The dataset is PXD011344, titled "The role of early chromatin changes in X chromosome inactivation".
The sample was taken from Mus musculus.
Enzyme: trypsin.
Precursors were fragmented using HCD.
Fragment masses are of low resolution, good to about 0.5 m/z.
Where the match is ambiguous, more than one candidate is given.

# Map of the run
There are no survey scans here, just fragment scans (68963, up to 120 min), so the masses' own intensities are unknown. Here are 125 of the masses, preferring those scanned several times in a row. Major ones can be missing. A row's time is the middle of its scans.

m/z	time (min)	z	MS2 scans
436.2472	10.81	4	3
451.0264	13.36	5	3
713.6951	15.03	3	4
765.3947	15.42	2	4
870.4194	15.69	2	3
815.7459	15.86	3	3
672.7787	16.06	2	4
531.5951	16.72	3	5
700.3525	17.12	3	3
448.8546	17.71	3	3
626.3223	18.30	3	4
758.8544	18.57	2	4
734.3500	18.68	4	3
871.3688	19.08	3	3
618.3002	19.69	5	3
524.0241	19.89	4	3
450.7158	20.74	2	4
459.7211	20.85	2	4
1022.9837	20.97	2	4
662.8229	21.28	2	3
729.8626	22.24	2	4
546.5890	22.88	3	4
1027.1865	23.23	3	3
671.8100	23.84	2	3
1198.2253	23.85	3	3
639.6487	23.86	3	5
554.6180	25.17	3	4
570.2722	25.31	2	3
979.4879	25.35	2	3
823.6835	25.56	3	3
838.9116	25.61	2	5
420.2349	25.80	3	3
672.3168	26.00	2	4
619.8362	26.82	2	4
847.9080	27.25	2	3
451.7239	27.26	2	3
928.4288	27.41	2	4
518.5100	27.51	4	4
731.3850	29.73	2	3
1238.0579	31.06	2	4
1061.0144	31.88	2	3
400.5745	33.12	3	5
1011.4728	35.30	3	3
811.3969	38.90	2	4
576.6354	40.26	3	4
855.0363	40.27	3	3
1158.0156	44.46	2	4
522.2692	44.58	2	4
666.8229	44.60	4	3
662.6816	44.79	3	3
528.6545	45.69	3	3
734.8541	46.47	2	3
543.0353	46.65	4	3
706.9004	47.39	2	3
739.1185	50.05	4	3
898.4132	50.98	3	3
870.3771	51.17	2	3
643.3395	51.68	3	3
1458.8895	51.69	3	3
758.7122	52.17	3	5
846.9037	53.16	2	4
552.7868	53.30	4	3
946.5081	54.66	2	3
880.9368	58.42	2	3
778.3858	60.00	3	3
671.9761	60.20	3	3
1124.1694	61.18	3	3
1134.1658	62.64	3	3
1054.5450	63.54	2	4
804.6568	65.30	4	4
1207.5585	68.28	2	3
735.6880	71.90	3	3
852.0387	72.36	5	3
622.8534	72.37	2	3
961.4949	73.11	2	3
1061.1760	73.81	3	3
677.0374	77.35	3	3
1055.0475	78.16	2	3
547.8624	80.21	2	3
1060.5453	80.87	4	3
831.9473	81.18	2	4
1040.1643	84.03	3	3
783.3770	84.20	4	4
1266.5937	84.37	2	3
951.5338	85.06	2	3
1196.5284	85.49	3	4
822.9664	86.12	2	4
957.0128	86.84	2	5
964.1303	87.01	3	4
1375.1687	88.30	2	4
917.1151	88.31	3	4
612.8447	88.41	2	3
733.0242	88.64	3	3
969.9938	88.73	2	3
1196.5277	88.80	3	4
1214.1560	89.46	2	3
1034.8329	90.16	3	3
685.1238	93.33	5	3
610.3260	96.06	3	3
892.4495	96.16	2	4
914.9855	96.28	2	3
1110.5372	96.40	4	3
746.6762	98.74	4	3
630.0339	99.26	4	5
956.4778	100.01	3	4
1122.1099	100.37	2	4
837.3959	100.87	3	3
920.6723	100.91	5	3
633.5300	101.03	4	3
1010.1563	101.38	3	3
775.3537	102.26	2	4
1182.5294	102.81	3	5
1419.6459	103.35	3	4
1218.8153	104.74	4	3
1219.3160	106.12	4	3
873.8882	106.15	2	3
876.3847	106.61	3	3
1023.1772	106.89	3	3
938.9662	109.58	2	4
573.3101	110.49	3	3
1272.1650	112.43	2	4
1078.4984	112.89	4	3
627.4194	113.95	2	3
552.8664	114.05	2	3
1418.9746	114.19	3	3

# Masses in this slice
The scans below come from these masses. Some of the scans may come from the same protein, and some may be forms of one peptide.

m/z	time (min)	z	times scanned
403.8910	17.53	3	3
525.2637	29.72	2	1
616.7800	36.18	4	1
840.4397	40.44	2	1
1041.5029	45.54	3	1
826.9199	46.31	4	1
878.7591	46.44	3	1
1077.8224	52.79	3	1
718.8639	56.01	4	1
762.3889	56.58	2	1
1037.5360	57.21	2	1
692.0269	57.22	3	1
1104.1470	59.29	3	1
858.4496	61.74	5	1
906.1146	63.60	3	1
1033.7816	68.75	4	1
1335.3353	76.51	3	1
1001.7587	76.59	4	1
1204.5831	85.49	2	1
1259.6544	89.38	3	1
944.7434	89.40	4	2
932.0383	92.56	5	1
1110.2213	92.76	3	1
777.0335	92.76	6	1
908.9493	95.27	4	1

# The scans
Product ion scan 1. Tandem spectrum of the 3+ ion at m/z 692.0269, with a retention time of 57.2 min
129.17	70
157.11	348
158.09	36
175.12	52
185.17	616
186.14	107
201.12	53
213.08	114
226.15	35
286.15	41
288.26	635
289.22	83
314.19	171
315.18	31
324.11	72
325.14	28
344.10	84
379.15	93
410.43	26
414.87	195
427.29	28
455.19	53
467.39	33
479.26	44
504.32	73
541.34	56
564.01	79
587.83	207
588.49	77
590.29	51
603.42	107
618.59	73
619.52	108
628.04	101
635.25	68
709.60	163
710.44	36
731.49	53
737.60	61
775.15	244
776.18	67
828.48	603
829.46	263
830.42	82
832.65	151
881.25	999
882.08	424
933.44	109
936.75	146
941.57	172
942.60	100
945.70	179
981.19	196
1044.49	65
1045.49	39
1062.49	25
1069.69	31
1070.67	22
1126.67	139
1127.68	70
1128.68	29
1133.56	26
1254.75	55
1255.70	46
Proposed peptide: LAEPDMYQGKLPQVTDIR
ID confidence: 0.99
Identified fragments:
| m/z | ion |
|---|---|
| 881.25 | y15++ |
| 288.26 | y2 |
| 185.17 | b2 |
| 828.48 | y7 |
| 157.11 | a2 or y1-H2O |
| 829.46 | y7 isotope |
| 775.15 | y13++ |
| 587.83 | y15+++ |
| 981.19 | y17++ |
| 414.87 | y7++ |
| 945.70 | y16++ |
| 941.57 | y8 |
| 314.19 | b3 |
| 709.60 | y12++ |
| 832.65 | y14++ |
| 1126.67 | y10 |
| 603.42 | y5 |
| 628.04 | y11++ |
| 942.60 | y8 isotope |
| 564.01 | y10++ |
| 504.32 | y4 |
| 1127.68 | y10 isotope |
| 1254.75 | y11 |
| 731.49 | y6 |
| 175.12 | y1 |
| 1255.70 | y11 isotope |
| 286.15 | a3 |
| 1069.69 | y9 |
| 1133.56 | b10 |
| 1070.67 | y9 isotope |

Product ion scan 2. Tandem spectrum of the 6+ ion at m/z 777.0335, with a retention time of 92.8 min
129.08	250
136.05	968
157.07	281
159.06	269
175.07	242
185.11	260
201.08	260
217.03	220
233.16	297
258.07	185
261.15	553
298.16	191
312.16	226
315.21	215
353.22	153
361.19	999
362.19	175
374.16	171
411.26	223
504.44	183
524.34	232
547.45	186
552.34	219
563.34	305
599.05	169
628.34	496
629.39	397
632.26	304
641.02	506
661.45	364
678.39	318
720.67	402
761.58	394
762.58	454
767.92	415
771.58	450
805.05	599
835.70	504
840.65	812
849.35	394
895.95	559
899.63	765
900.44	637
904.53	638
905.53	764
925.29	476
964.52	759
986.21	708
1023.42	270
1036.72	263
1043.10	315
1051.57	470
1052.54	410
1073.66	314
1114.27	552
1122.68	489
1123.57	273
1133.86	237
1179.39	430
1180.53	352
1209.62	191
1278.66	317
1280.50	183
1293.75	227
Proposed peptide: SPILLHPHWDQDTEQETSELESLYQASLQASSHTAYSDWR at M+1
ID confidence: 0.90
Other contenders: SPILLHPHWDQ[+0.9840]DTEQETSELESLYQASLQASSHTAYSDWR (prob. 0.05)
Identified fragments, assuming the first:
| m/z | ion |
|---|---|
| 361.19 | y2 |
| 136.05 | immonium Y |
| 840.65 | y15++ |
| 899.63 | b15++ |
| 986.21 | y17++ |
| 641.02 | y11++ |
| 835.70 | b14++ |
| 1122.68 | y9 |
| 1179.39 | b20++ |
| 720.67 | b12++ |
| 661.45 | b6 |
| 563.34 | y4 |
| 157.07 | a2 or y1-H2O |
| 1123.57 | y9 isotope |
| 159.06 | immonium W |
| 185.11 | b2 |
| 175.07 | y1 |
| 524.34 | b5 |
| 411.26 | b4 |
| 1209.62 | y10 |
| 298.16 | b3 |
| 1280.50 | y11 |
| 362.19 | y2 isotope |
| 599.05 | b10++ |

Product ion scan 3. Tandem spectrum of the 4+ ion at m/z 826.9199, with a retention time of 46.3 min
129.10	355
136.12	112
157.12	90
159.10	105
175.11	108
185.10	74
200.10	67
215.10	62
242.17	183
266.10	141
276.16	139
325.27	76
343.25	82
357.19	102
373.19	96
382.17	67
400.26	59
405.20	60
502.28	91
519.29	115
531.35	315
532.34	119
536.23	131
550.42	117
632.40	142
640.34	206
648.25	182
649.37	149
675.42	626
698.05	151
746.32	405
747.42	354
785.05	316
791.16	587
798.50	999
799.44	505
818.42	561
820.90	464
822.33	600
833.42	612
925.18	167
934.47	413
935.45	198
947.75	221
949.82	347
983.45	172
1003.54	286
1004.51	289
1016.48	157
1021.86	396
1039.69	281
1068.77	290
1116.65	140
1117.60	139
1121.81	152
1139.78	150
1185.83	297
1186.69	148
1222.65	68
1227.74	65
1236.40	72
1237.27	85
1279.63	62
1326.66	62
Proposed peptide: LKDFKETVSNMIHSRPSLASQTSAGSPCVGR at M+1
ID confidence: 0.85
Identified fragments:
| m/z | ion |
|---|---|
| 675.42 | y7 |
| 833.42 | y9 |
| 822.33 | precursor-H2O++++ |
| 791.16 | b21+++ |
| 934.47 | y10 |
| 746.32 | y8 |
| 1021.86 | y29+++ |
| 949.82 | y19++ |
| 531.35 | y5 |
| 1185.83 | b21++ |
| 935.45 | y10 isotope |
| 242.17 | b2 |
| 983.45 | y28+++ |
| 925.18 | b26+++ |
| 1121.81 | b20++ |
| 632.40 | b5 |
| 266.10 | y5++ |
| 532.34 | y5 isotope |
| 175.11 | y1 |
| 357.19 | b3 |
| 157.12 | y1-H2O |
| 1236.40 | b22++ |
| 1279.63 | b23++ |
| 215.10 | y2-NH3 |

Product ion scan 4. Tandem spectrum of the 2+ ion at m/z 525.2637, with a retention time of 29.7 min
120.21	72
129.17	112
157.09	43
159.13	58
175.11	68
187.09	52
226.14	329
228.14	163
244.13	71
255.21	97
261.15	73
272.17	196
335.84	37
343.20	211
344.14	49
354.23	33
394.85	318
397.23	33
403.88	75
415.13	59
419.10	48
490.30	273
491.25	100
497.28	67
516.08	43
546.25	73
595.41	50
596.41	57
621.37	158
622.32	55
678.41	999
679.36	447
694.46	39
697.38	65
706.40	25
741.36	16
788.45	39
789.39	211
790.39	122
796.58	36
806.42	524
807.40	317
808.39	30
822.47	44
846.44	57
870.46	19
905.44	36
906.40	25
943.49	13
Proposed peptide: GSVQGMFAPR
ID confidence: 0.99
Identified fragments:
| m/z | ion |
|---|---|
| 678.41 | y6 |
| 806.42 | y7 |
| 679.36 | y6 isotope |
| 226.14 | b3-H2O |
| 807.40 | y7 isotope |
| 490.30 | y4 |
| 789.39 | y7-NH3 |
| 343.20 | y3 |
| 272.17 | y2 |
| 621.37 | y5 |
| 790.39 | y7-NH3 isotope |
| 491.25 | y4 isotope |
| 255.21 | y2-NH3 |
| 403.88 | y7++ |
| 120.21 | immonium F |
| 244.13 | b3 |
| 175.11 | y1 |
| 622.32 | y5 isotope |
| 157.09 | y1-H2O |
| 788.45 | y7-H2O |
| 905.44 | y8 |
| 354.23 | b4-H2O |
| 906.40 | y8 isotope |

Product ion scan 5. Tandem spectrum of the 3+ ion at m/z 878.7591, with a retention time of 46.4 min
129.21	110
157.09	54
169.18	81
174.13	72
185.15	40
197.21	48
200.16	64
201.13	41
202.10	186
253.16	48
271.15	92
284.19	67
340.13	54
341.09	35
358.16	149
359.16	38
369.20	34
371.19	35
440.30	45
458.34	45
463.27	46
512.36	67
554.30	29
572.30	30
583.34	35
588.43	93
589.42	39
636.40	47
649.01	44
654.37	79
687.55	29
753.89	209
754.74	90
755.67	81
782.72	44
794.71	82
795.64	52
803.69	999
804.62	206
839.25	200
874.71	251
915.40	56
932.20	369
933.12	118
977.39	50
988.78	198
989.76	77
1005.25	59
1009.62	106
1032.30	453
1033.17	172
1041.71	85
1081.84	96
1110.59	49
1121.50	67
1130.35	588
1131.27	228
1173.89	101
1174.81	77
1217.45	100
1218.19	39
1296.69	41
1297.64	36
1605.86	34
Proposed peptide: NSSSPVSLDAAPPDSVNVYRDQSTK
ID confidence: 0.99
Identified fragments:
| m/z | ion |
|---|---|
| 803.69 | y14++ |
| 1130.35 | y21++ |
| 1032.30 | y19++ |
| 932.20 | y17++ |
| 874.71 | y16++ |
| 753.89 | y21+++ or b16-H2O++ |
| 839.25 | y15++ |
| 988.78 | y18++ |
| 202.10 | b2 |
| 358.16 | b4-H2O |
| 129.21 | y1-H2O |
| 1173.89 | y22++ |
| 1217.45 | y23++ |
| 1081.84 | y20++ |
| 271.15 | b3-H2O |
| 794.71 | y14-H2O++ or y14-NH3++ |
| 174.13 | a2 |
| 1110.59 | y9 |
| 463.27 | y4 |
| 649.01 | y11++ |
| 1296.69 | y11 |
| 185.15 | b2-NH3 |
| 1297.64 | y11 isotope |
| 583.34 | y16+++ |
| 1605.86 | y14 |
| 572.30 | b6 |
| 554.30 | b6-H2O |

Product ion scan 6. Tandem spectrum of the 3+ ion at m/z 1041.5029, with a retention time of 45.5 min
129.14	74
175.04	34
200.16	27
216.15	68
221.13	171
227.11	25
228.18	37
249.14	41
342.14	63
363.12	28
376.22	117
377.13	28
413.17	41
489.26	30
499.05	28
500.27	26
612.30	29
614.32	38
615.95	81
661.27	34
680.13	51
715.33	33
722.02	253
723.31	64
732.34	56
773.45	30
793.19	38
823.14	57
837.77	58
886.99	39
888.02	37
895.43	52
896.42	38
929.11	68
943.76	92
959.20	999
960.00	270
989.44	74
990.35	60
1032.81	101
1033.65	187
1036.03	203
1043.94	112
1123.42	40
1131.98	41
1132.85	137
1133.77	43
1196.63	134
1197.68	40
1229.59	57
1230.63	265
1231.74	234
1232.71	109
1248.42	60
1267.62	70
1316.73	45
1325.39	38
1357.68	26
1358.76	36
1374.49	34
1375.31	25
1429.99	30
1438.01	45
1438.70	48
Proposed peptide: TFPEDAAKEFTPDEVSKPTANDIKDGGSR
ID confidence: 0.99
Identified fragments:
| m/z | ion |
|---|---|
| 959.20 | y27+++ |
| 1230.63 | y12 |
| 221.13 | a2 |
| 376.22 | y4 |
| 1032.81 | y10 |
| 943.76 | y18++ |
| 615.95 | y12++ |
| 989.44 | b9 |
| 723.31 | y14++ |
| 1438.01 | y27++ |
| 249.14 | b2 |
| 1131.98 | y21++ |
| 1358.76 | y13 |
| 175.04 | y1 |
| 661.27 | b6 |
| 377.13 | y4 isotope |

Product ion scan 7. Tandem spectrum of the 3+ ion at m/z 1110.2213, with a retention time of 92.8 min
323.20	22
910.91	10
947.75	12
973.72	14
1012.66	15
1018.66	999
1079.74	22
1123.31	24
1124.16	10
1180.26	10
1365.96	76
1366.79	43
Proposed peptide: LYPPQPQFLSPDVLMPSMAGEPYRPPGTSR
ID confidence: 0.60
Identified fragments:
| m/z | ion |
|---|---|
| 1018.66 | y28+++ |
| 1365.96 | y25++ |
| 1123.31 | y21++ |
| 1079.74 | y20++ |

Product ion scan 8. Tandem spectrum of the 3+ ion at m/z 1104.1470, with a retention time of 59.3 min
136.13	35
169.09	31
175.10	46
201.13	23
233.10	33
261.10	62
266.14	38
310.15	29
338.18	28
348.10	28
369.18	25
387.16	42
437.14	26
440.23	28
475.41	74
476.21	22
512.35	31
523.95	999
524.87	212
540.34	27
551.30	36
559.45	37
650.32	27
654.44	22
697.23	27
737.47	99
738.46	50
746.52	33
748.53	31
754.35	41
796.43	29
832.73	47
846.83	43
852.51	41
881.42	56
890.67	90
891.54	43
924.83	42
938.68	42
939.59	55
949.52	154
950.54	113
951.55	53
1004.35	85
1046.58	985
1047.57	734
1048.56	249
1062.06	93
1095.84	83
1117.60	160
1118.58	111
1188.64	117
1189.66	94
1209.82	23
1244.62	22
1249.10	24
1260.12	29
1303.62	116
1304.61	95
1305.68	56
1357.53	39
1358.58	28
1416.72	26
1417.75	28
Proposed peptide: MESGYESSERNSSS[+79.9663]PVSLDAAPPDSVNVYR
ID confidence: 0.50
Other contenders: MESGYESSERNSSSPVS[+79.9663]LDAAPPDSVNVYR (prob. 0.25); MESGYESSERNSS[+79.9663]SPVSLDAAPPDSVNVYR (prob. 0.10)
Identified fragments, assuming the first:
| m/z | ion |
|---|---|
| 523.95 | y9++ |
| 1046.58 | y9 |
| 1047.57 | y9 isotope |
| 1117.60 | y10 |
| 949.52 | y8 |
| 1188.64 | y11 |
| 1303.62 | y12 |
| 950.54 | y8 isotope |
| 1118.58 | y10 isotope |
| 737.47 | y6 |
| 1304.61 | y12 isotope |
| 1189.66 | y11 isotope |
| 1062.06 | b19++ |
| 1004.35 | b18++ |
| 475.41 | y8++ |
| 261.10 | b2 |
| 738.46 | y6 isotope |
| 175.10 | y1 |
| 387.16 | b4-H2O |
| 852.51 | y7 |
| 1357.53 | b12 |
| 559.45 | y10++ |
| 551.30 | y4 |
| 136.13 | immonium Y |
| 233.10 | a2 |
| 1417.75 | y13 isotope |
| 338.18 | y2 |
| 1358.58 | b12 isotope |
| 348.10 | b3 |
| 697.23 | b6 |
| 650.32 | y5 |
| 1416.72 | y13 |
| 437.14 | y3 |

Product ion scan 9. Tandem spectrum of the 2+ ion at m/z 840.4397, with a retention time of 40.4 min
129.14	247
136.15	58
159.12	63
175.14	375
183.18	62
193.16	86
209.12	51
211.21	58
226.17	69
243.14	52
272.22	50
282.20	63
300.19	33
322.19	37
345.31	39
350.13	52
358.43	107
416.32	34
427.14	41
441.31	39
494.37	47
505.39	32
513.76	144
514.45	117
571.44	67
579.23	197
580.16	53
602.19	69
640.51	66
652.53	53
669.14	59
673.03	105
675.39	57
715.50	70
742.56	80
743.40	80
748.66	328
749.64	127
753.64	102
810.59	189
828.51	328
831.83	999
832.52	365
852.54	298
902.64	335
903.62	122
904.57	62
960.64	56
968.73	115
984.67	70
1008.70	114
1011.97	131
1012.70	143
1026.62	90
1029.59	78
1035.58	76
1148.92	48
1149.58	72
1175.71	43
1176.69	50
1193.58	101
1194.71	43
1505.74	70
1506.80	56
Proposed peptide: RESLNIDSIFSKDR
ID confidence: 0.90
Identified fragments:
| m/z | ion |
|---|---|
| 831.83 | precursor-H2O++ |
| 175.14 | y1 |
| 828.51 | b7 |
| 852.54 | y7 |
| 129.14 | a1 |
| 810.59 | b7-H2O |
| 753.64 | b13++ or y13-H2O++ |
| 652.53 | y5 |
| 1176.69 | y10-H2O |
| 272.22 | y2-H2O |
| 1175.71 | b10 |
| 345.31 | a3 |
| 505.39 | y4 |

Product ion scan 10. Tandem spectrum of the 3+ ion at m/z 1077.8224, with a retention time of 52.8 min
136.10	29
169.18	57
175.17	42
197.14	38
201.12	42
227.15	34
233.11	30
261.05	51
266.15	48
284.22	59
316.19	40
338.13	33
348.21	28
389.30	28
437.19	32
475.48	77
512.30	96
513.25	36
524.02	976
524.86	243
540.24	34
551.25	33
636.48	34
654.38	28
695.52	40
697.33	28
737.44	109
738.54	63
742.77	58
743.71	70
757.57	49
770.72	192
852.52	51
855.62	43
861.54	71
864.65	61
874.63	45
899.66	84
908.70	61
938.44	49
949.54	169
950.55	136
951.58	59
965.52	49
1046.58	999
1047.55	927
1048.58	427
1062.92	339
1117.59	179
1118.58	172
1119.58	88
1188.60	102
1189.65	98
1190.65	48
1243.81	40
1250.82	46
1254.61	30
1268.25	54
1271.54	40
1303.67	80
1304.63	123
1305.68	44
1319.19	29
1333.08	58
Proposed peptide: MESGYESSERN[+0.9840]SSSPVSLDAAPPDSVNVYR
ID confidence: 0.80
Other contenders: MESGYESSER[+0.9840]NSSSPVSLDAAPPDSVNVYR (prob. 0.05); MESGYESSERNSSSPVSLDAAPPDSVNVYR at M+1 (prob. 0.05)
Identified fragments, assuming the first:
| m/z | ion |
|---|---|
| 1046.58 | y9 |
| 524.02 | y9++ |
| 1117.59 | y10 |
| 949.54 | y8 |
| 737.44 | y6 |
| 1188.60 | y11 |
| 899.66 | b17-H2O++ |
| 1303.67 | y12 |
| 475.48 | y8++ |
| 738.54 | y6 isotope |
| 1268.25 | y24++ |
| 261.05 | b2 |
| 852.52 | y7 |
| 175.17 | y1 |
| 1271.54 | b11 |
| 636.48 | b11++ |
| 540.24 | a5 |
| 338.13 | y2 |
| 437.19 | y3 |
| 233.11 | a2 |
| 136.10 | immonium Y |
| 348.21 | b3 |
| 697.33 | b6 |

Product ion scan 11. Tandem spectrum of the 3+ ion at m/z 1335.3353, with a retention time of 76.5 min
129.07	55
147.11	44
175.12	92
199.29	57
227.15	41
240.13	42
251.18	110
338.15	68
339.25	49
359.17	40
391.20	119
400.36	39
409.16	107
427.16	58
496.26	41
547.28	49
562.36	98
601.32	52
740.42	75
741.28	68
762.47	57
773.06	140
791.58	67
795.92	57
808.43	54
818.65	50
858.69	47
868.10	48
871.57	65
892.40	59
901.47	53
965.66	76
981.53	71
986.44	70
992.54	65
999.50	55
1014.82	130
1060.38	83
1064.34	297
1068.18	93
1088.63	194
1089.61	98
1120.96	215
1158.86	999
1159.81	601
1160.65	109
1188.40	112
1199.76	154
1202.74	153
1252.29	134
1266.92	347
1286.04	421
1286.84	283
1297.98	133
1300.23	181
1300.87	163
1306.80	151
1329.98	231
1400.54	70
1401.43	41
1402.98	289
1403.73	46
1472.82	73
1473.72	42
Proposed peptide: LHSAPGLDLSKPLTAEMEHVLYEPSTVPVSQDSSNVR
ID confidence: 0.90
Identified fragments:
| m/z | ion |
|---|---|
| 1266.92 | b23++ |
| 1064.34 | b20++ |
| 1120.96 | b21++ |
| 1088.63 | y10 |
| 1199.76 | b12-NH3 or y33+++ |
| 1252.29 | y22++ or y35+++ |
| 1297.98 | y36+++ |
| 1014.82 | b19++ |
| 391.20 | b4-H2O |
| 251.18 | b2 |
| 409.16 | b4 |
| 562.36 | y5 |
| 1089.61 | y10 isotope |
| 175.12 | y1 |
| 1472.82 | y14 |
| 338.15 | b3 |
| 791.58 | b8 |
| 892.40 | y8 |
| 1473.72 | y14 isotope |

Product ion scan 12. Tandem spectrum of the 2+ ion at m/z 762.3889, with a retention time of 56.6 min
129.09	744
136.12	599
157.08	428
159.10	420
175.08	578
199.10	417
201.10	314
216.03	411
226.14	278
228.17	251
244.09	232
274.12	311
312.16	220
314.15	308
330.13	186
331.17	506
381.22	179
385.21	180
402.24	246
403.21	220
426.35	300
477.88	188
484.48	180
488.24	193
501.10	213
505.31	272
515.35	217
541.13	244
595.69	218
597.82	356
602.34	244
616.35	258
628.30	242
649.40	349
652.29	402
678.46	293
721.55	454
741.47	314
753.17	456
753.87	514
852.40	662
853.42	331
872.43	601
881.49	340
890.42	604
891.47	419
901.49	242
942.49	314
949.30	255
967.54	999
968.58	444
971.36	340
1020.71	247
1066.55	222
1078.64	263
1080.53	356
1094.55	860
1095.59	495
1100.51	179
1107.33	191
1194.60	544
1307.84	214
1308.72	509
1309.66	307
Against scan 9, the neutral mass is about 156.10 Da lighter. The peaks in common include that scan's y1, y4, y5 and y7.
Proposed peptide: ESLNIDSIFSKDR
ID confidence: 0.99
Identified fragments:
| m/z | ion |
|---|---|
| 967.54 | y8 |
| 852.40 | y7 |
| 872.43 | b8 |
| 175.08 | y1 |
| 1194.60 | y10 |
| 753.17 | precursor-H2O++ |
| 968.58 | y8 isotope |
| 157.08 | y1-H2O |
| 199.10 | b2-H2O |
| 652.29 | y5 |
| 597.82 | y10++ |
| 1080.53 | y9 |
| 853.42 | y7 isotope |
| 505.31 | y4 |
| 312.16 | b3-H2O |
| 1307.84 | y11 |
| 488.24 | y4-NH3 |
| 330.13 | b3 |
| 484.48 | y8++ |

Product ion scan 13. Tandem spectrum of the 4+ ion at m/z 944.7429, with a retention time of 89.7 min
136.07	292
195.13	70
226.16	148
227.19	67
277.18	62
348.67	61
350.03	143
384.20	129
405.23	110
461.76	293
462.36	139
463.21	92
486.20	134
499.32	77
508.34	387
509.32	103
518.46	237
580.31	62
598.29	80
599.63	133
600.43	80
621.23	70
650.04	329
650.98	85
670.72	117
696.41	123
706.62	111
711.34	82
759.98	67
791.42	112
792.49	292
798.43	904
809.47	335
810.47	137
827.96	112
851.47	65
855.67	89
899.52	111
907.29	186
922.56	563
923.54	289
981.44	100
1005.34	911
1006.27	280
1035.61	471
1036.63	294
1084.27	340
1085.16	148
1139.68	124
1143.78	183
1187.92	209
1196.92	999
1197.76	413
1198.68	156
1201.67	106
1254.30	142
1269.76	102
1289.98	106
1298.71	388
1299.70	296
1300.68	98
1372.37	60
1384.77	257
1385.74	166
Proposed peptide: GHYQPLLLLYADPQGTPVSAQDLPPHAQFLPYTK
ID confidence: 0.99
Identified fragments:
| m/z | ion |
|---|---|
| 1196.92 | y22++ |
| 1005.34 | y18++ |
| 798.43 | y22+++ |
| 922.56 | b8 |
| 1035.61 | b9 |
| 1298.71 | y11 |
| 508.34 | y4 |
| 1084.27 | y20++ |
| 809.47 | b7 |
| 650.04 | y11++ |
| 1299.70 | y11 isotope |
| 1036.63 | b9 isotope |
| 461.76 | b8++ |
| 792.49 | b7-NH3 |
| 136.07 | immonium Y |
| 923.54 | b8 isotope |
| 1384.77 | b12 |
| 518.46 | b9++ |
| 907.29 | y16++ |
| 1385.74 | b12 isotope |
| 1254.30 | y23++ |
| 810.47 | b7 isotope |
| 486.20 | b4 |
| 696.41 | b6 |
| 670.72 | y18+++ |
| 827.96 | y14++ |
| 791.42 | b7-H2O |
| 706.62 | y12++ |
| 405.23 | b7++ |
| 1201.67 | y10 |
| 1289.98 | y24++ |
| 509.32 | y4 isotope |
| 1269.76 | b11 |
| 195.13 | b2 |
| 348.67 | b6++ |

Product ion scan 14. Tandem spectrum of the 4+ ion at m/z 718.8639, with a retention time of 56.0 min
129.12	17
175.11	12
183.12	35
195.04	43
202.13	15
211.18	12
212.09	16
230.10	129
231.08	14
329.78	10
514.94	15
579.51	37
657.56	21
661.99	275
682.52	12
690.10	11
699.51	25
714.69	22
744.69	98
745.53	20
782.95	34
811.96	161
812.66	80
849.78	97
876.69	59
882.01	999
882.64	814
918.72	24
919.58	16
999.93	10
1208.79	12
Proposed peptide: TQPLSDGEVTSRSELDELQEEVVRR
ID confidence: 0.90
Identified fragments:
| m/z | ion |
|---|---|
| 882.01 | y23+++ |
| 811.96 | y21+++ |
| 230.10 | b2 |
| 744.69 | b14++ or y19+++ |
| 849.78 | y22+++ or b16-H2O++ |
| 579.51 | y9++ |
| 782.95 | y20+++ |
| 699.51 | b7 |
| 714.69 | precursor-H2O++++ |
| 175.11 | y1 |

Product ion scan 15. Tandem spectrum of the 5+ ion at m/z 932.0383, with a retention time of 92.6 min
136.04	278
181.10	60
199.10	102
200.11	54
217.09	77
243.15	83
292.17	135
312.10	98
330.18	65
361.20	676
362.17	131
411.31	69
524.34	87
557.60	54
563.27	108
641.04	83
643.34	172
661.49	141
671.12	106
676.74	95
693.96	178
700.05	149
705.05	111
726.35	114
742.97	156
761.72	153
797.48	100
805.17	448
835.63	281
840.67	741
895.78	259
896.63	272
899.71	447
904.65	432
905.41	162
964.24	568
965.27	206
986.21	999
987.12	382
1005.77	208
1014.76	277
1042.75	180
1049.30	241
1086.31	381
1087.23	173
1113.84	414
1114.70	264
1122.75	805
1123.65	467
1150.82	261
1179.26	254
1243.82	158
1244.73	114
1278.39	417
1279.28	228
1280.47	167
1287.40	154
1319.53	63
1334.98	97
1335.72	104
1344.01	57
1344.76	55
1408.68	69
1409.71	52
Proposed peptide: SPILLHPHWDQDTEQETSELESLYQASLQASSHTAYSDWR
ID confidence: 0.99
Identified fragments:
| m/z | ion |
|---|---|
| 986.21 | y17++ |
| 1122.75 | y9 |
| 840.67 | y15++ |
| 361.20 | y2 |
| 964.24 | b16++ |
| 1123.65 | y9 isotope |
| 805.17 | y14++ or y21+++ |
| 899.71 | b15++ |
| 904.65 | y16++ |
| 1278.39 | b22-H2O++ |
| 1086.31 | y19++ |
| 835.63 | b14++ |
| 136.04 | immonium Y |
| 1014.76 | b17++ |
| 1150.82 | y20++ |
| 895.78 | b8 |
| 1179.26 | b20++ or b31+++ |
| 1042.75 | y18++ |
| 1243.82 | b21++ |
| 1287.40 | b22++ |
| 761.72 | y13++ or y20-H2O+++ |
| 661.49 | b6 |
| 362.17 | y2 isotope |
| 726.35 | y5 |
| 705.05 | y12++ |
| 563.27 | y4 |
| 797.48 | y6 |
| 1334.98 | b23-H2O++ |
| 524.34 | b5 |
| 641.04 | y11++ |
| 1408.68 | y12 |
| 411.31 | b4 |
| 181.10 | y2++ |
| 1344.01 | b23++ |
| 1409.71 | y12 isotope |

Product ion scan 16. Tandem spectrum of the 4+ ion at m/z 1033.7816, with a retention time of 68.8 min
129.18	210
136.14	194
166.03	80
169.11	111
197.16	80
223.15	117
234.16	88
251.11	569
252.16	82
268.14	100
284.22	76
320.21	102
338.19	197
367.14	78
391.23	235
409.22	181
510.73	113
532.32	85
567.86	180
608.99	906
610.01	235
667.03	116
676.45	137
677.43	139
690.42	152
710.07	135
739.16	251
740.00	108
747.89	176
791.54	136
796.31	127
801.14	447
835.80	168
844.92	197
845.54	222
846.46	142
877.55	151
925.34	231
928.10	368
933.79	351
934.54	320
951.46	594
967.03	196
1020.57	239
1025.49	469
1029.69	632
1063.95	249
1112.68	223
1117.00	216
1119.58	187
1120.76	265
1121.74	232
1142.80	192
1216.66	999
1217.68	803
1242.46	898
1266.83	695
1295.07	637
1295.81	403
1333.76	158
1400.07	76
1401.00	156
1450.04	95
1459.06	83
Against scan 11, the neutral mass is about 128.11 Da heavier. The peaks in common include that scan's b2, b3, b4, b20++, b21++ and b23++. Shifted by that mass: scan 11's y5 to 690.42 (y6 here), y8 to 1020.57 (y9 here).
Proposed peptide: LHSAPGLDLSKPLTAEMEHVLYEPSTVPVSQDSSNVRK
ID confidence: 0.90
Identified fragments:
| m/z | ion |
|---|---|
| 1216.66 | y11 or b12 |
| 608.99 | b12++ or y11++ |
| 1266.83 | b23++ |
| 1295.07 | y36+++ |
| 1029.69 | precursor-H2O++++ |
| 251.11 | b2 |
| 801.14 | y15++ |
| 1120.76 | b21++ |
| 1063.95 | b20++ |
| 1020.57 | y9 |
| 391.23 | b4-H2O |
| 129.18 | y1-H2O |
| 844.92 | b23+++ |
| 338.19 | b3 |
| 136.14 | immonium Y |
| 1119.58 | y10 |
| 409.22 | b4 |
| 690.42 | y6 |
| 676.45 | b7 |
| 791.54 | b8 or y21+++ |
| 710.07 | b20+++ |
| 223.15 | a2 |
| 510.73 | y9++ |
| 320.21 | b3-H2O |
| 1459.06 | b27++ or y26++ |
| 1400.07 | b26-H2O++ |

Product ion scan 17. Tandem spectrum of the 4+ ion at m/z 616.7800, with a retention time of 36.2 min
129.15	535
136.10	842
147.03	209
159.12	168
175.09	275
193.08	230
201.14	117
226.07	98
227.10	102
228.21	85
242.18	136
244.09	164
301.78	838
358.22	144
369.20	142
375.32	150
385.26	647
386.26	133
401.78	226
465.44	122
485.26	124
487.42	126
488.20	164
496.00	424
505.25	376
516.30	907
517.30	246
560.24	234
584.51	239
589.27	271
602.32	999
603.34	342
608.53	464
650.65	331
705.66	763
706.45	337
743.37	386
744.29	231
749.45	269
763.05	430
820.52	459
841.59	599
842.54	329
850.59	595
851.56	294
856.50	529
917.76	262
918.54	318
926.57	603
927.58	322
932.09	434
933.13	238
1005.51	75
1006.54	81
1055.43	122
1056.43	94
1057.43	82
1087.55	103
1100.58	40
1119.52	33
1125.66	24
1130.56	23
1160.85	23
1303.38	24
Proposed peptide: RIDMPPDDDWRQSSYPSQDR
ID confidence: 0.99
Identified fragments:
| m/z | ion |
|---|---|
| 602.32 | y5 |
| 516.30 | b4 |
| 136.10 | immonium Y |
| 301.78 | y5++ |
| 705.66 | y11++ |
| 385.26 | b3 |
| 926.57 | y15++ |
| 841.59 | b14-H2O++ |
| 850.59 | b14++ |
| 129.15 | a1 |
| 820.52 | y13++ |
| 932.09 | b15++ |
| 763.05 | y12++ |
| 505.25 | y4 |
| 603.34 | y5 isotope |
| 650.65 | y16+++ |
| 175.09 | y1 |
| 517.30 | b4 isotope |
| 193.08 | b3++ |
| 159.12 | immonium W |
| 488.20 | y4-NH3 or a4 |
| 242.18 | a2 |
| 386.26 | b3 isotope |
| 1055.43 | b9 |
| 1056.43 | b9 isotope |

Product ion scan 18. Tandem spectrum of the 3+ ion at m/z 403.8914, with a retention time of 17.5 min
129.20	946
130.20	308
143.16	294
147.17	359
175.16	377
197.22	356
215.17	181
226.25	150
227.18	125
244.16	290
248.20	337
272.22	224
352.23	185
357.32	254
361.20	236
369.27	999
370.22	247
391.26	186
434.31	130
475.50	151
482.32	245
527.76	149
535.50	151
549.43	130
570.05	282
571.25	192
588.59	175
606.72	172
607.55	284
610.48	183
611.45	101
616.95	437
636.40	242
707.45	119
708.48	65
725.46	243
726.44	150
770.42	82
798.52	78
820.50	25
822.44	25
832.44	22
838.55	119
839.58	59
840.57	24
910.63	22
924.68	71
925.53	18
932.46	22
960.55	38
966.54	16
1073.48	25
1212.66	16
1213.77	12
Proposed peptide: AGDQLDKIPPR
ID confidence: 0.99
Identified fragments:
| m/z | ion |
|---|---|
| 369.27 | y3 |
| 129.20 | b2 |
| 175.16 | y1 |
| 244.16 | b3 |
| 570.05 | y10++ |
| 370.22 | y3 isotope |
| 482.32 | y4 |
| 725.46 | y6 |
| 361.20 | y9+++ |
| 272.22 | y2 |
| 352.23 | y3-NH3 |
| 610.48 | y5 |
| 726.44 | y6 isotope |
| 707.45 | y6-H2O |
| 838.55 | y7 |
| 839.58 | y7 isotope |
| 820.50 | y7-H2O |
| 966.54 | y8 |

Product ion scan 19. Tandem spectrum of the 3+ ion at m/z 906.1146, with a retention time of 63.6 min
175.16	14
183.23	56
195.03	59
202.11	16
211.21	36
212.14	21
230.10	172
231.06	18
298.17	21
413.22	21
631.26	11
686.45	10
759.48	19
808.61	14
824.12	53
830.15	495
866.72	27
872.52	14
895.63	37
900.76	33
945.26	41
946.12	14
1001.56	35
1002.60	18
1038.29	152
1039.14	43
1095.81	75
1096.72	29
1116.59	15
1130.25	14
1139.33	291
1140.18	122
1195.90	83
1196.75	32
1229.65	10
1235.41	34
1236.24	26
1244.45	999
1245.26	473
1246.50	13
Against scan 14, the neutral mass is about 156.10 Da lighter. Recurring here: scan 14's b2 and y1. Moved by the same mass, divided by the ion's charge: that scan's y23+++ to 830.15 (y22+++ here).
Proposed peptide: TQPLSDGEVTSRSELDELQEEVVR
ID confidence: 0.99
Identified fragments:
| m/z | ion |
|---|---|
| 1244.45 | y22++ |
| 830.15 | y22+++ |
| 1139.33 | y20++ |
| 230.10 | b2 |
| 1038.29 | y18++ |
| 1195.90 | y21++ |
| 1095.81 | y19++ |
| 945.26 | y16++ |
| 895.63 | y15++ |
| 1001.56 | y8 |
| 1002.60 | y8 isotope |
| 1116.59 | y9 |
| 872.52 | y7 |
| 175.16 | y1 |
| 1229.65 | y10 |

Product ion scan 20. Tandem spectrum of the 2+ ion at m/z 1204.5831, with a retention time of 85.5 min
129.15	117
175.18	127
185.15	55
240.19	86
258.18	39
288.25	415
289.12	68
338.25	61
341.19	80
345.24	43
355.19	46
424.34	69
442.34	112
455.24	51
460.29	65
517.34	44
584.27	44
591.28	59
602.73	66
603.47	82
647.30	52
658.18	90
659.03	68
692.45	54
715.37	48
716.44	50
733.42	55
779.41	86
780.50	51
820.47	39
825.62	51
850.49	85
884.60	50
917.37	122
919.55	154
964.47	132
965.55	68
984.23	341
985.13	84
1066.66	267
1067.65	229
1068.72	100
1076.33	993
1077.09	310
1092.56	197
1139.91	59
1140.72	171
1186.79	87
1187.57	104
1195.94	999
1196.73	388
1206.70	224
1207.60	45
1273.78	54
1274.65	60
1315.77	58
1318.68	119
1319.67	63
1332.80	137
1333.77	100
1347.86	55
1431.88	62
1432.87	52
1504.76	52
Proposed peptide: EKPSPSMFGELLQNASTMGDLR
ID confidence: 0.99
Identified fragments:
| m/z | ion |
|---|---|
| 1195.94 | precursor-H2O++ |
| 1076.33 | y20++ |
| 288.25 | y2 |
| 984.23 | y18++ |
| 1092.56 | y10 |
| 964.47 | y9 |
| 175.18 | y1 |
| 1318.68 | y12 |
| 442.34 | b4 |
| 1187.57 | y11-H2O |
| 779.41 | y7 |
| 240.19 | b2-H2O |
| 850.49 | y8 |
| 603.47 | y11++ |
| 424.34 | b4-H2O |
| 965.55 | y9 isotope |
| 460.29 | y4 |
| 1319.67 | y12 isotope |
| 338.25 | b3-NH3 |
| 591.28 | y5 |
| 692.45 | y6 |
| 1504.76 | y14 |
| 780.50 | y7 isotope |
| 715.37 | y13-H2O++ |
| 355.19 | b3 |
| 258.18 | b2 |

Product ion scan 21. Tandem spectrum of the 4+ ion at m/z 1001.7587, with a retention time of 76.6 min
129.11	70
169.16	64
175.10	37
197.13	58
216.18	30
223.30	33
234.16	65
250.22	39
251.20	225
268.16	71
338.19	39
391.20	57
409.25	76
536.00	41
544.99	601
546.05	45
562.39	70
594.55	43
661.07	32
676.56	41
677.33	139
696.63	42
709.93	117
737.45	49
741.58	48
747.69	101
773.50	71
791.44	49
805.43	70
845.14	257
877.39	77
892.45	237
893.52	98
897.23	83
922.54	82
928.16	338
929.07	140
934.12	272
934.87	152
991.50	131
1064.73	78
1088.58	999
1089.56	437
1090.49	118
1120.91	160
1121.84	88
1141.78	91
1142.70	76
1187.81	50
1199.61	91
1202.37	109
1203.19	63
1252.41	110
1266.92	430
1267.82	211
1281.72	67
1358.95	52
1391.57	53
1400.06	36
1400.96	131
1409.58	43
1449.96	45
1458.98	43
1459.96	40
Same neutral mass as scan 11, at another charge and at about the same time. The peaks in common include scan 11's b4, b8, b21++, b23++, y1, y5, y8 and y10.
Proposed peptide: LHSAPGLDLSKPLTAEMEHVLYEPSTVPVSQDSSNVR
ID confidence: 0.99
Identified fragments:
| m/z | ion |
|---|---|
| 1088.58 | y10 |
| 544.99 | y10++ |
| 1089.56 | y10 isotope |
| 1266.92 | b23++ |
| 845.14 | b23+++ |
| 892.45 | y8 |
| 251.20 | b2 |
| 1120.91 | b21++ |
| 677.33 | y6 |
| 991.50 | y9 or b10 |
| 709.93 | b20+++ |
| 1252.41 | y22++ |
| 1202.37 | b22++ |
| 747.69 | b21+++ |
| 893.52 | y8 isotope |
| 1199.61 | y33+++ or b12-NH3 |
| 409.25 | b4 |
| 773.50 | b8-H2O |
| 805.43 | y7 |
| 562.39 | y5 |
| 391.20 | b4-H2O |
| 1358.95 | b25++ |
| 791.44 | b8 |
| 1449.96 | b27-H2O++ |
| 1458.98 | b27++ |
| 594.55 | y11++ |
| 338.19 | b3 |
| 175.10 | y1 |
| 223.30 | a2 |

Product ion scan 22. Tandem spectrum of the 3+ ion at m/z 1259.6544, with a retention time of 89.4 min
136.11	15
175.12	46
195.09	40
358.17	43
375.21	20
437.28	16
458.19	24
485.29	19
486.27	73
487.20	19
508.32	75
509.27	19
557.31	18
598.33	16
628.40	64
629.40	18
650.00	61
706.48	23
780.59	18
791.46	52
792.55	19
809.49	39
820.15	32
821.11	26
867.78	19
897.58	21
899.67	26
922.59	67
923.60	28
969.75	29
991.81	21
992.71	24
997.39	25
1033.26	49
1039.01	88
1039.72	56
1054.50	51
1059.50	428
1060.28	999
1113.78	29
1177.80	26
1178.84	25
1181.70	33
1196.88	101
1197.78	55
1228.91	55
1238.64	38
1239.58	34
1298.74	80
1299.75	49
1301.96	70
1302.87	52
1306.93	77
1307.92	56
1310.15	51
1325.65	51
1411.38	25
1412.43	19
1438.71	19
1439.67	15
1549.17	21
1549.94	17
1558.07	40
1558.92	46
Proposed peptide: GHYQPLLLLYADPQGTPVSAQDLPPHAQFLPYTK at M+1
ID confidence: 0.85
Identified fragments:
| m/z | ion |
|---|---|
| 1059.50 | y29-H2O+++ |
| 1196.88 | y22++ |
| 1298.74 | y11 |
| 508.32 | y4 |
| 486.27 | b4 |
| 922.59 | b8 |
| 650.00 | y11++ |
| 791.46 | b7-H2O |
| 1299.75 | y11 isotope |
| 358.17 | b3 |
| 195.09 | b2 |
| 809.49 | b7 |
| 1181.70 | b10-NH3 |
| 923.60 | b8 isotope |
| 706.48 | y12++ |
| 487.20 | b4 isotope |
| 792.55 | b7-H2O isotope |
| 509.27 | y4 isotope |
| 136.11 | immonium Y |

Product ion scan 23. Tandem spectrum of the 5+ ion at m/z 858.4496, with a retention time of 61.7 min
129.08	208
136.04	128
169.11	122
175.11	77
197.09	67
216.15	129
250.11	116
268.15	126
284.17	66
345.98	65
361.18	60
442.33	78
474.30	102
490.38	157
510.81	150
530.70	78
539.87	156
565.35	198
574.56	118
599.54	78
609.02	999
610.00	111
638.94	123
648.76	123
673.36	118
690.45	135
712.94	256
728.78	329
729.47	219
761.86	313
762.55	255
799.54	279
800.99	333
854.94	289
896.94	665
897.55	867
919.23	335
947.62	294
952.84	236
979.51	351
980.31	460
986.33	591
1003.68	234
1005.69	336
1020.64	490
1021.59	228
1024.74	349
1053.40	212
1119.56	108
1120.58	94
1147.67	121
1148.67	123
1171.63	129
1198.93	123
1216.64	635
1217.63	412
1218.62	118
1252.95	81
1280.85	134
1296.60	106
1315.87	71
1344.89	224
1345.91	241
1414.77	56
Relative to scan 16, this peptide measures about 156.11 Da heavier. Shared peaks include that scan's y6, y9, y9++, y10 and y15++. Shifted by that mass, divided by the ion's charge: that scan's b4 to 565.35 (b5 here), b20+++ to 761.86 (b21+++ here), b21++ to 1198.93 (b22++ here), b23+++ to 896.94 (b24+++ here).
Proposed peptide: RLHSAPGLDLSKPLTAEMEHVLYEPSTVPVSQDSSNVRK
ID confidence: 0.90
Identified fragments:
| m/z | ion |
|---|---|
| 609.02 | y11++ |
| 896.94 | b24+++ |
| 1216.64 | y11 |
| 1020.64 | y9 |
| 1217.63 | y11 isotope |
| 800.99 | y15++ |
| 728.78 | b20+++ |
| 761.86 | b21+++ |
| 947.62 | b9 |
| 854.94 | precursor-H2O^5 |
| 799.54 | b22+++ |
| 1003.68 | y18++ or y9-NH3 |
| 1021.59 | y9 isotope |
| 1344.89 | b24++ or a13 |
| 1053.40 | y19++ |
| 129.08 | a1 or y1-H2O |
| 565.35 | b5 |
| 510.81 | y9++ |
| 690.45 | y6 |
| 136.04 | immonium Y |
| 1198.93 | b22++ |
| 1147.67 | b11 |
| 673.36 | y6-NH3 |
| 574.56 | b11++ |
| 1119.56 | y10 |
| 1296.60 | b36+++ |
| 474.30 | b9++ |
| 1120.58 | y10 isotope |
| 530.70 | b10++ |
| 1315.87 | y12 |
| 345.98 | y6++ |

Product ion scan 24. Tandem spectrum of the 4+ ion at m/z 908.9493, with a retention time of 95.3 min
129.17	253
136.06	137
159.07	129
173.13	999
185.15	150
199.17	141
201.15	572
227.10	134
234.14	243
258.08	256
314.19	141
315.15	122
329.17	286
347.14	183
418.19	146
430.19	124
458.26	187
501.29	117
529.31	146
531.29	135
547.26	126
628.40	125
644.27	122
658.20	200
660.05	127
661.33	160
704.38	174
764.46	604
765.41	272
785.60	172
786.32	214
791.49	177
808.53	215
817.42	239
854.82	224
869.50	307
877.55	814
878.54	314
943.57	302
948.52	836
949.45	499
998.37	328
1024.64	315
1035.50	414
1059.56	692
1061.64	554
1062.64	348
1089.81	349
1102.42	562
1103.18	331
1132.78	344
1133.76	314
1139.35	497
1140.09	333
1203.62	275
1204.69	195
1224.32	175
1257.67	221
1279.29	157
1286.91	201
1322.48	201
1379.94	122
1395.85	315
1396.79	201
Proposed peptide: SLQEANSIFEESLHLEQKGDCAAALALCNEAISK
ID confidence: 0.99
Identified fragments:
| m/z | ion |
|---|---|
| 173.13 | a2 |
| 948.52 | y9 |
| 877.55 | y8 |
| 1059.56 | y30+++ |
| 764.46 | y7 |
| 201.15 | b2 |
| 1102.42 | y31+++ |
| 1061.64 | y10 |
| 949.45 | y9 isotope |
| 1062.64 | y10 isotope |
| 1132.78 | y11 |
| 1395.85 | y26++ |
| 1024.64 | y20++ |
| 878.54 | y8 isotope |
| 329.17 | b3 |
| 1203.62 | y12 |
| 765.41 | y7 isotope |
| 129.17 | y1-H2O |
| 234.14 | y2 |
| 1257.67 | y24++ or y13-NH3 |
| 1286.91 | b24++ |
| 1322.48 | y25++ |
| 1204.69 | y12 isotope |
| 458.26 | b4 |
| 347.14 | y3 |
| 661.33 | y6 |
| 418.19 | y4 |
| 529.31 | b5 |
| 531.29 | y10++ |
| 547.26 | y5 |
| 644.27 | y6-NH3 |
| 501.29 | a5 |

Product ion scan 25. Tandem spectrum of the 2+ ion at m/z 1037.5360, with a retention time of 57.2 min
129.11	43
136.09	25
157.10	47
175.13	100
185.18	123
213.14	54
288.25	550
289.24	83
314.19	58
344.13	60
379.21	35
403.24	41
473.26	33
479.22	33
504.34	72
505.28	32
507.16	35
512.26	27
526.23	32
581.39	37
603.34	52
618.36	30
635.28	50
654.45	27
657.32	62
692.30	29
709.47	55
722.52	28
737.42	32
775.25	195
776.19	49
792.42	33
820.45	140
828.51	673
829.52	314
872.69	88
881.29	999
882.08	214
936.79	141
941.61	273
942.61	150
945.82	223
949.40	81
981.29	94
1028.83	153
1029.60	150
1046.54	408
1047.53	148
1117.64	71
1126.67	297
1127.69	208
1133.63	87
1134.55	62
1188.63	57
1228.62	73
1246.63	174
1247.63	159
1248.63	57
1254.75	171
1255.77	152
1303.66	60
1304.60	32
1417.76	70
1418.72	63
Same neutral mass as scan 1, in a different charge state and at about the same time. Shared peaks include scan 1's y8, y10, y11, y12++, y13++, y15++, y16++ and y17++.
Proposed peptide: LAEPDMYQGKLPQVTDIR
ID confidence: 0.99
Identified fragments:
| m/z | ion |
|---|---|
| 881.29 | y15++ |
| 828.51 | y7 |
| 288.25 | y2 |
| 829.52 | y7 isotope |
| 1126.67 | y10 |
| 941.61 | y8 |
| 945.82 | y16++ |
| 1127.69 | y10 isotope |
| 775.25 | y13++ |
| 1246.63 | b11 |
| 1254.75 | y11 |
| 1247.63 | b11 isotope |
| 1028.83 | precursor-H2O++ |
| 1255.77 | y11 isotope |
| 942.61 | y8 isotope |
| 820.45 | b7 |
| 185.18 | b2 |
| 175.13 | y1 |
| 981.29 | y17++ |
| 1133.63 | b10 |
| 1228.62 | b11-H2O |
| 504.34 | y4 |
| 1417.76 | y12 |
| 1418.72 | y12 isotope |
| 657.32 | b6 |
| 1134.55 | b10 isotope |
| 314.19 | b3 |
| 709.47 | y12++ |
| 603.34 | y5 |
| 403.24 | y3 |
| 792.42 | a7 |
| 526.23 | b5 |
| 505.28 | y4 isotope |
| 136.09 | immonium Y |

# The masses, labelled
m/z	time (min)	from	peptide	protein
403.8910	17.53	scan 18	AGDQLDKIPPR	Usp54
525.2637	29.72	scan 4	GSVQGMFAPR	Usp54
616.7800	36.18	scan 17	RIDMPPDDDWRQSSYPSQDR	Usp54
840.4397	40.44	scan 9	RESLNIDSIFSKDR	Usp54
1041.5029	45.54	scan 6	TFPEDAAKEFTPDEVSKPTANDIKDGGSR	Usp54
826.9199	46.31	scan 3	LKDFKETVSNMIHSRPSLASQTSAGSPCVGR at M+1	Usp54
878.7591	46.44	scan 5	NSSSPVSLDAAPPDSVNVYRDQSTK	Usp54
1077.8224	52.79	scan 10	MESGYESSERN[+0.9840]SSSPVSLDAAPPDSVNVYR (modification uncertain)	Usp54
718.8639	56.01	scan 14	TQPLSDGEVTSRSELDELQEEVVRR	Usp54
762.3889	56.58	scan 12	ESLNIDSIFSKDR	Usp54
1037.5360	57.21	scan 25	LAEPDMYQGKLPQVTDIR	Usp54
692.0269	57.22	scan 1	LAEPDMYQGKLPQVTDIR	Usp54
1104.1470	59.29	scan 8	MESGYESSERNSSS[+79.9663]PVSLDAAPPDSVNVYR (site uncertain)	Usp54
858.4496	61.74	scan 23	RLHSAPGLDLSKPLTAEMEHVLYEPSTVPVSQDSSNVRK	Usp54
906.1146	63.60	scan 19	TQPLSDGEVTSRSELDELQEEVVR	Usp54
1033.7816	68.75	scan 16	LHSAPGLDLSKPLTAEMEHVLYEPSTVPVSQDSSNVRK	Usp54
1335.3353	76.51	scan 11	LHSAPGLDLSKPLTAEMEHVLYEPSTVPVSQDSSNVR	Usp54
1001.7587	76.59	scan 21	LHSAPGLDLSKPLTAEMEHVLYEPSTVPVSQDSSNVR	Usp54
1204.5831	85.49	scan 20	EKPSPSMFGELLQNASTMGDLR	Usp54
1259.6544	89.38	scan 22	GHYQPLLLLYADPQGTPVSAQDLPPHAQFLPYTK at M+1	Usp54
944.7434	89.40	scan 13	GHYQPLLLLYADPQGTPVSAQDLPPHAQFLPYTK	Usp54
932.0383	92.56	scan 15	SPILLHPHWDQDTEQETSELESLYQASLQASSHTAYSDWR	Usp54
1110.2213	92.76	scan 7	LYPPQPQFLSPDVLMPSMAGEPYRPPGTSR (uncertain)	Usp54, if the peptide is right
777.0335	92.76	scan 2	SPILLHPHWDQDTEQETSELESLYQASLQASSHTAYSDWR at M+1	Usp54
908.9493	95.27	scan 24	SLQEANSIFEESLHLEQKGDCAAALALCNEAISK	Usp54

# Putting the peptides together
- Scans 1, 2, 3, 4, 5, 6, 8, 9, 10, 11, 12, 13, 14, 15, 16, 17, 18, 19, 20, 21, 22, 23, 24 and 25: 19 peptides of Ubiquitin carboxyl-terminal hydrolase 54 (Usp54, Q8BL06). These scans cover residues 13-22, 202-223, 340-373, 447-488, 522-535, 546-574, 600-634, 669-693, 738-771, 1176-1193, 1249-1288, 1309-1347 and 1537-1556 of its 1588 residues. Scan 7 may belong here too.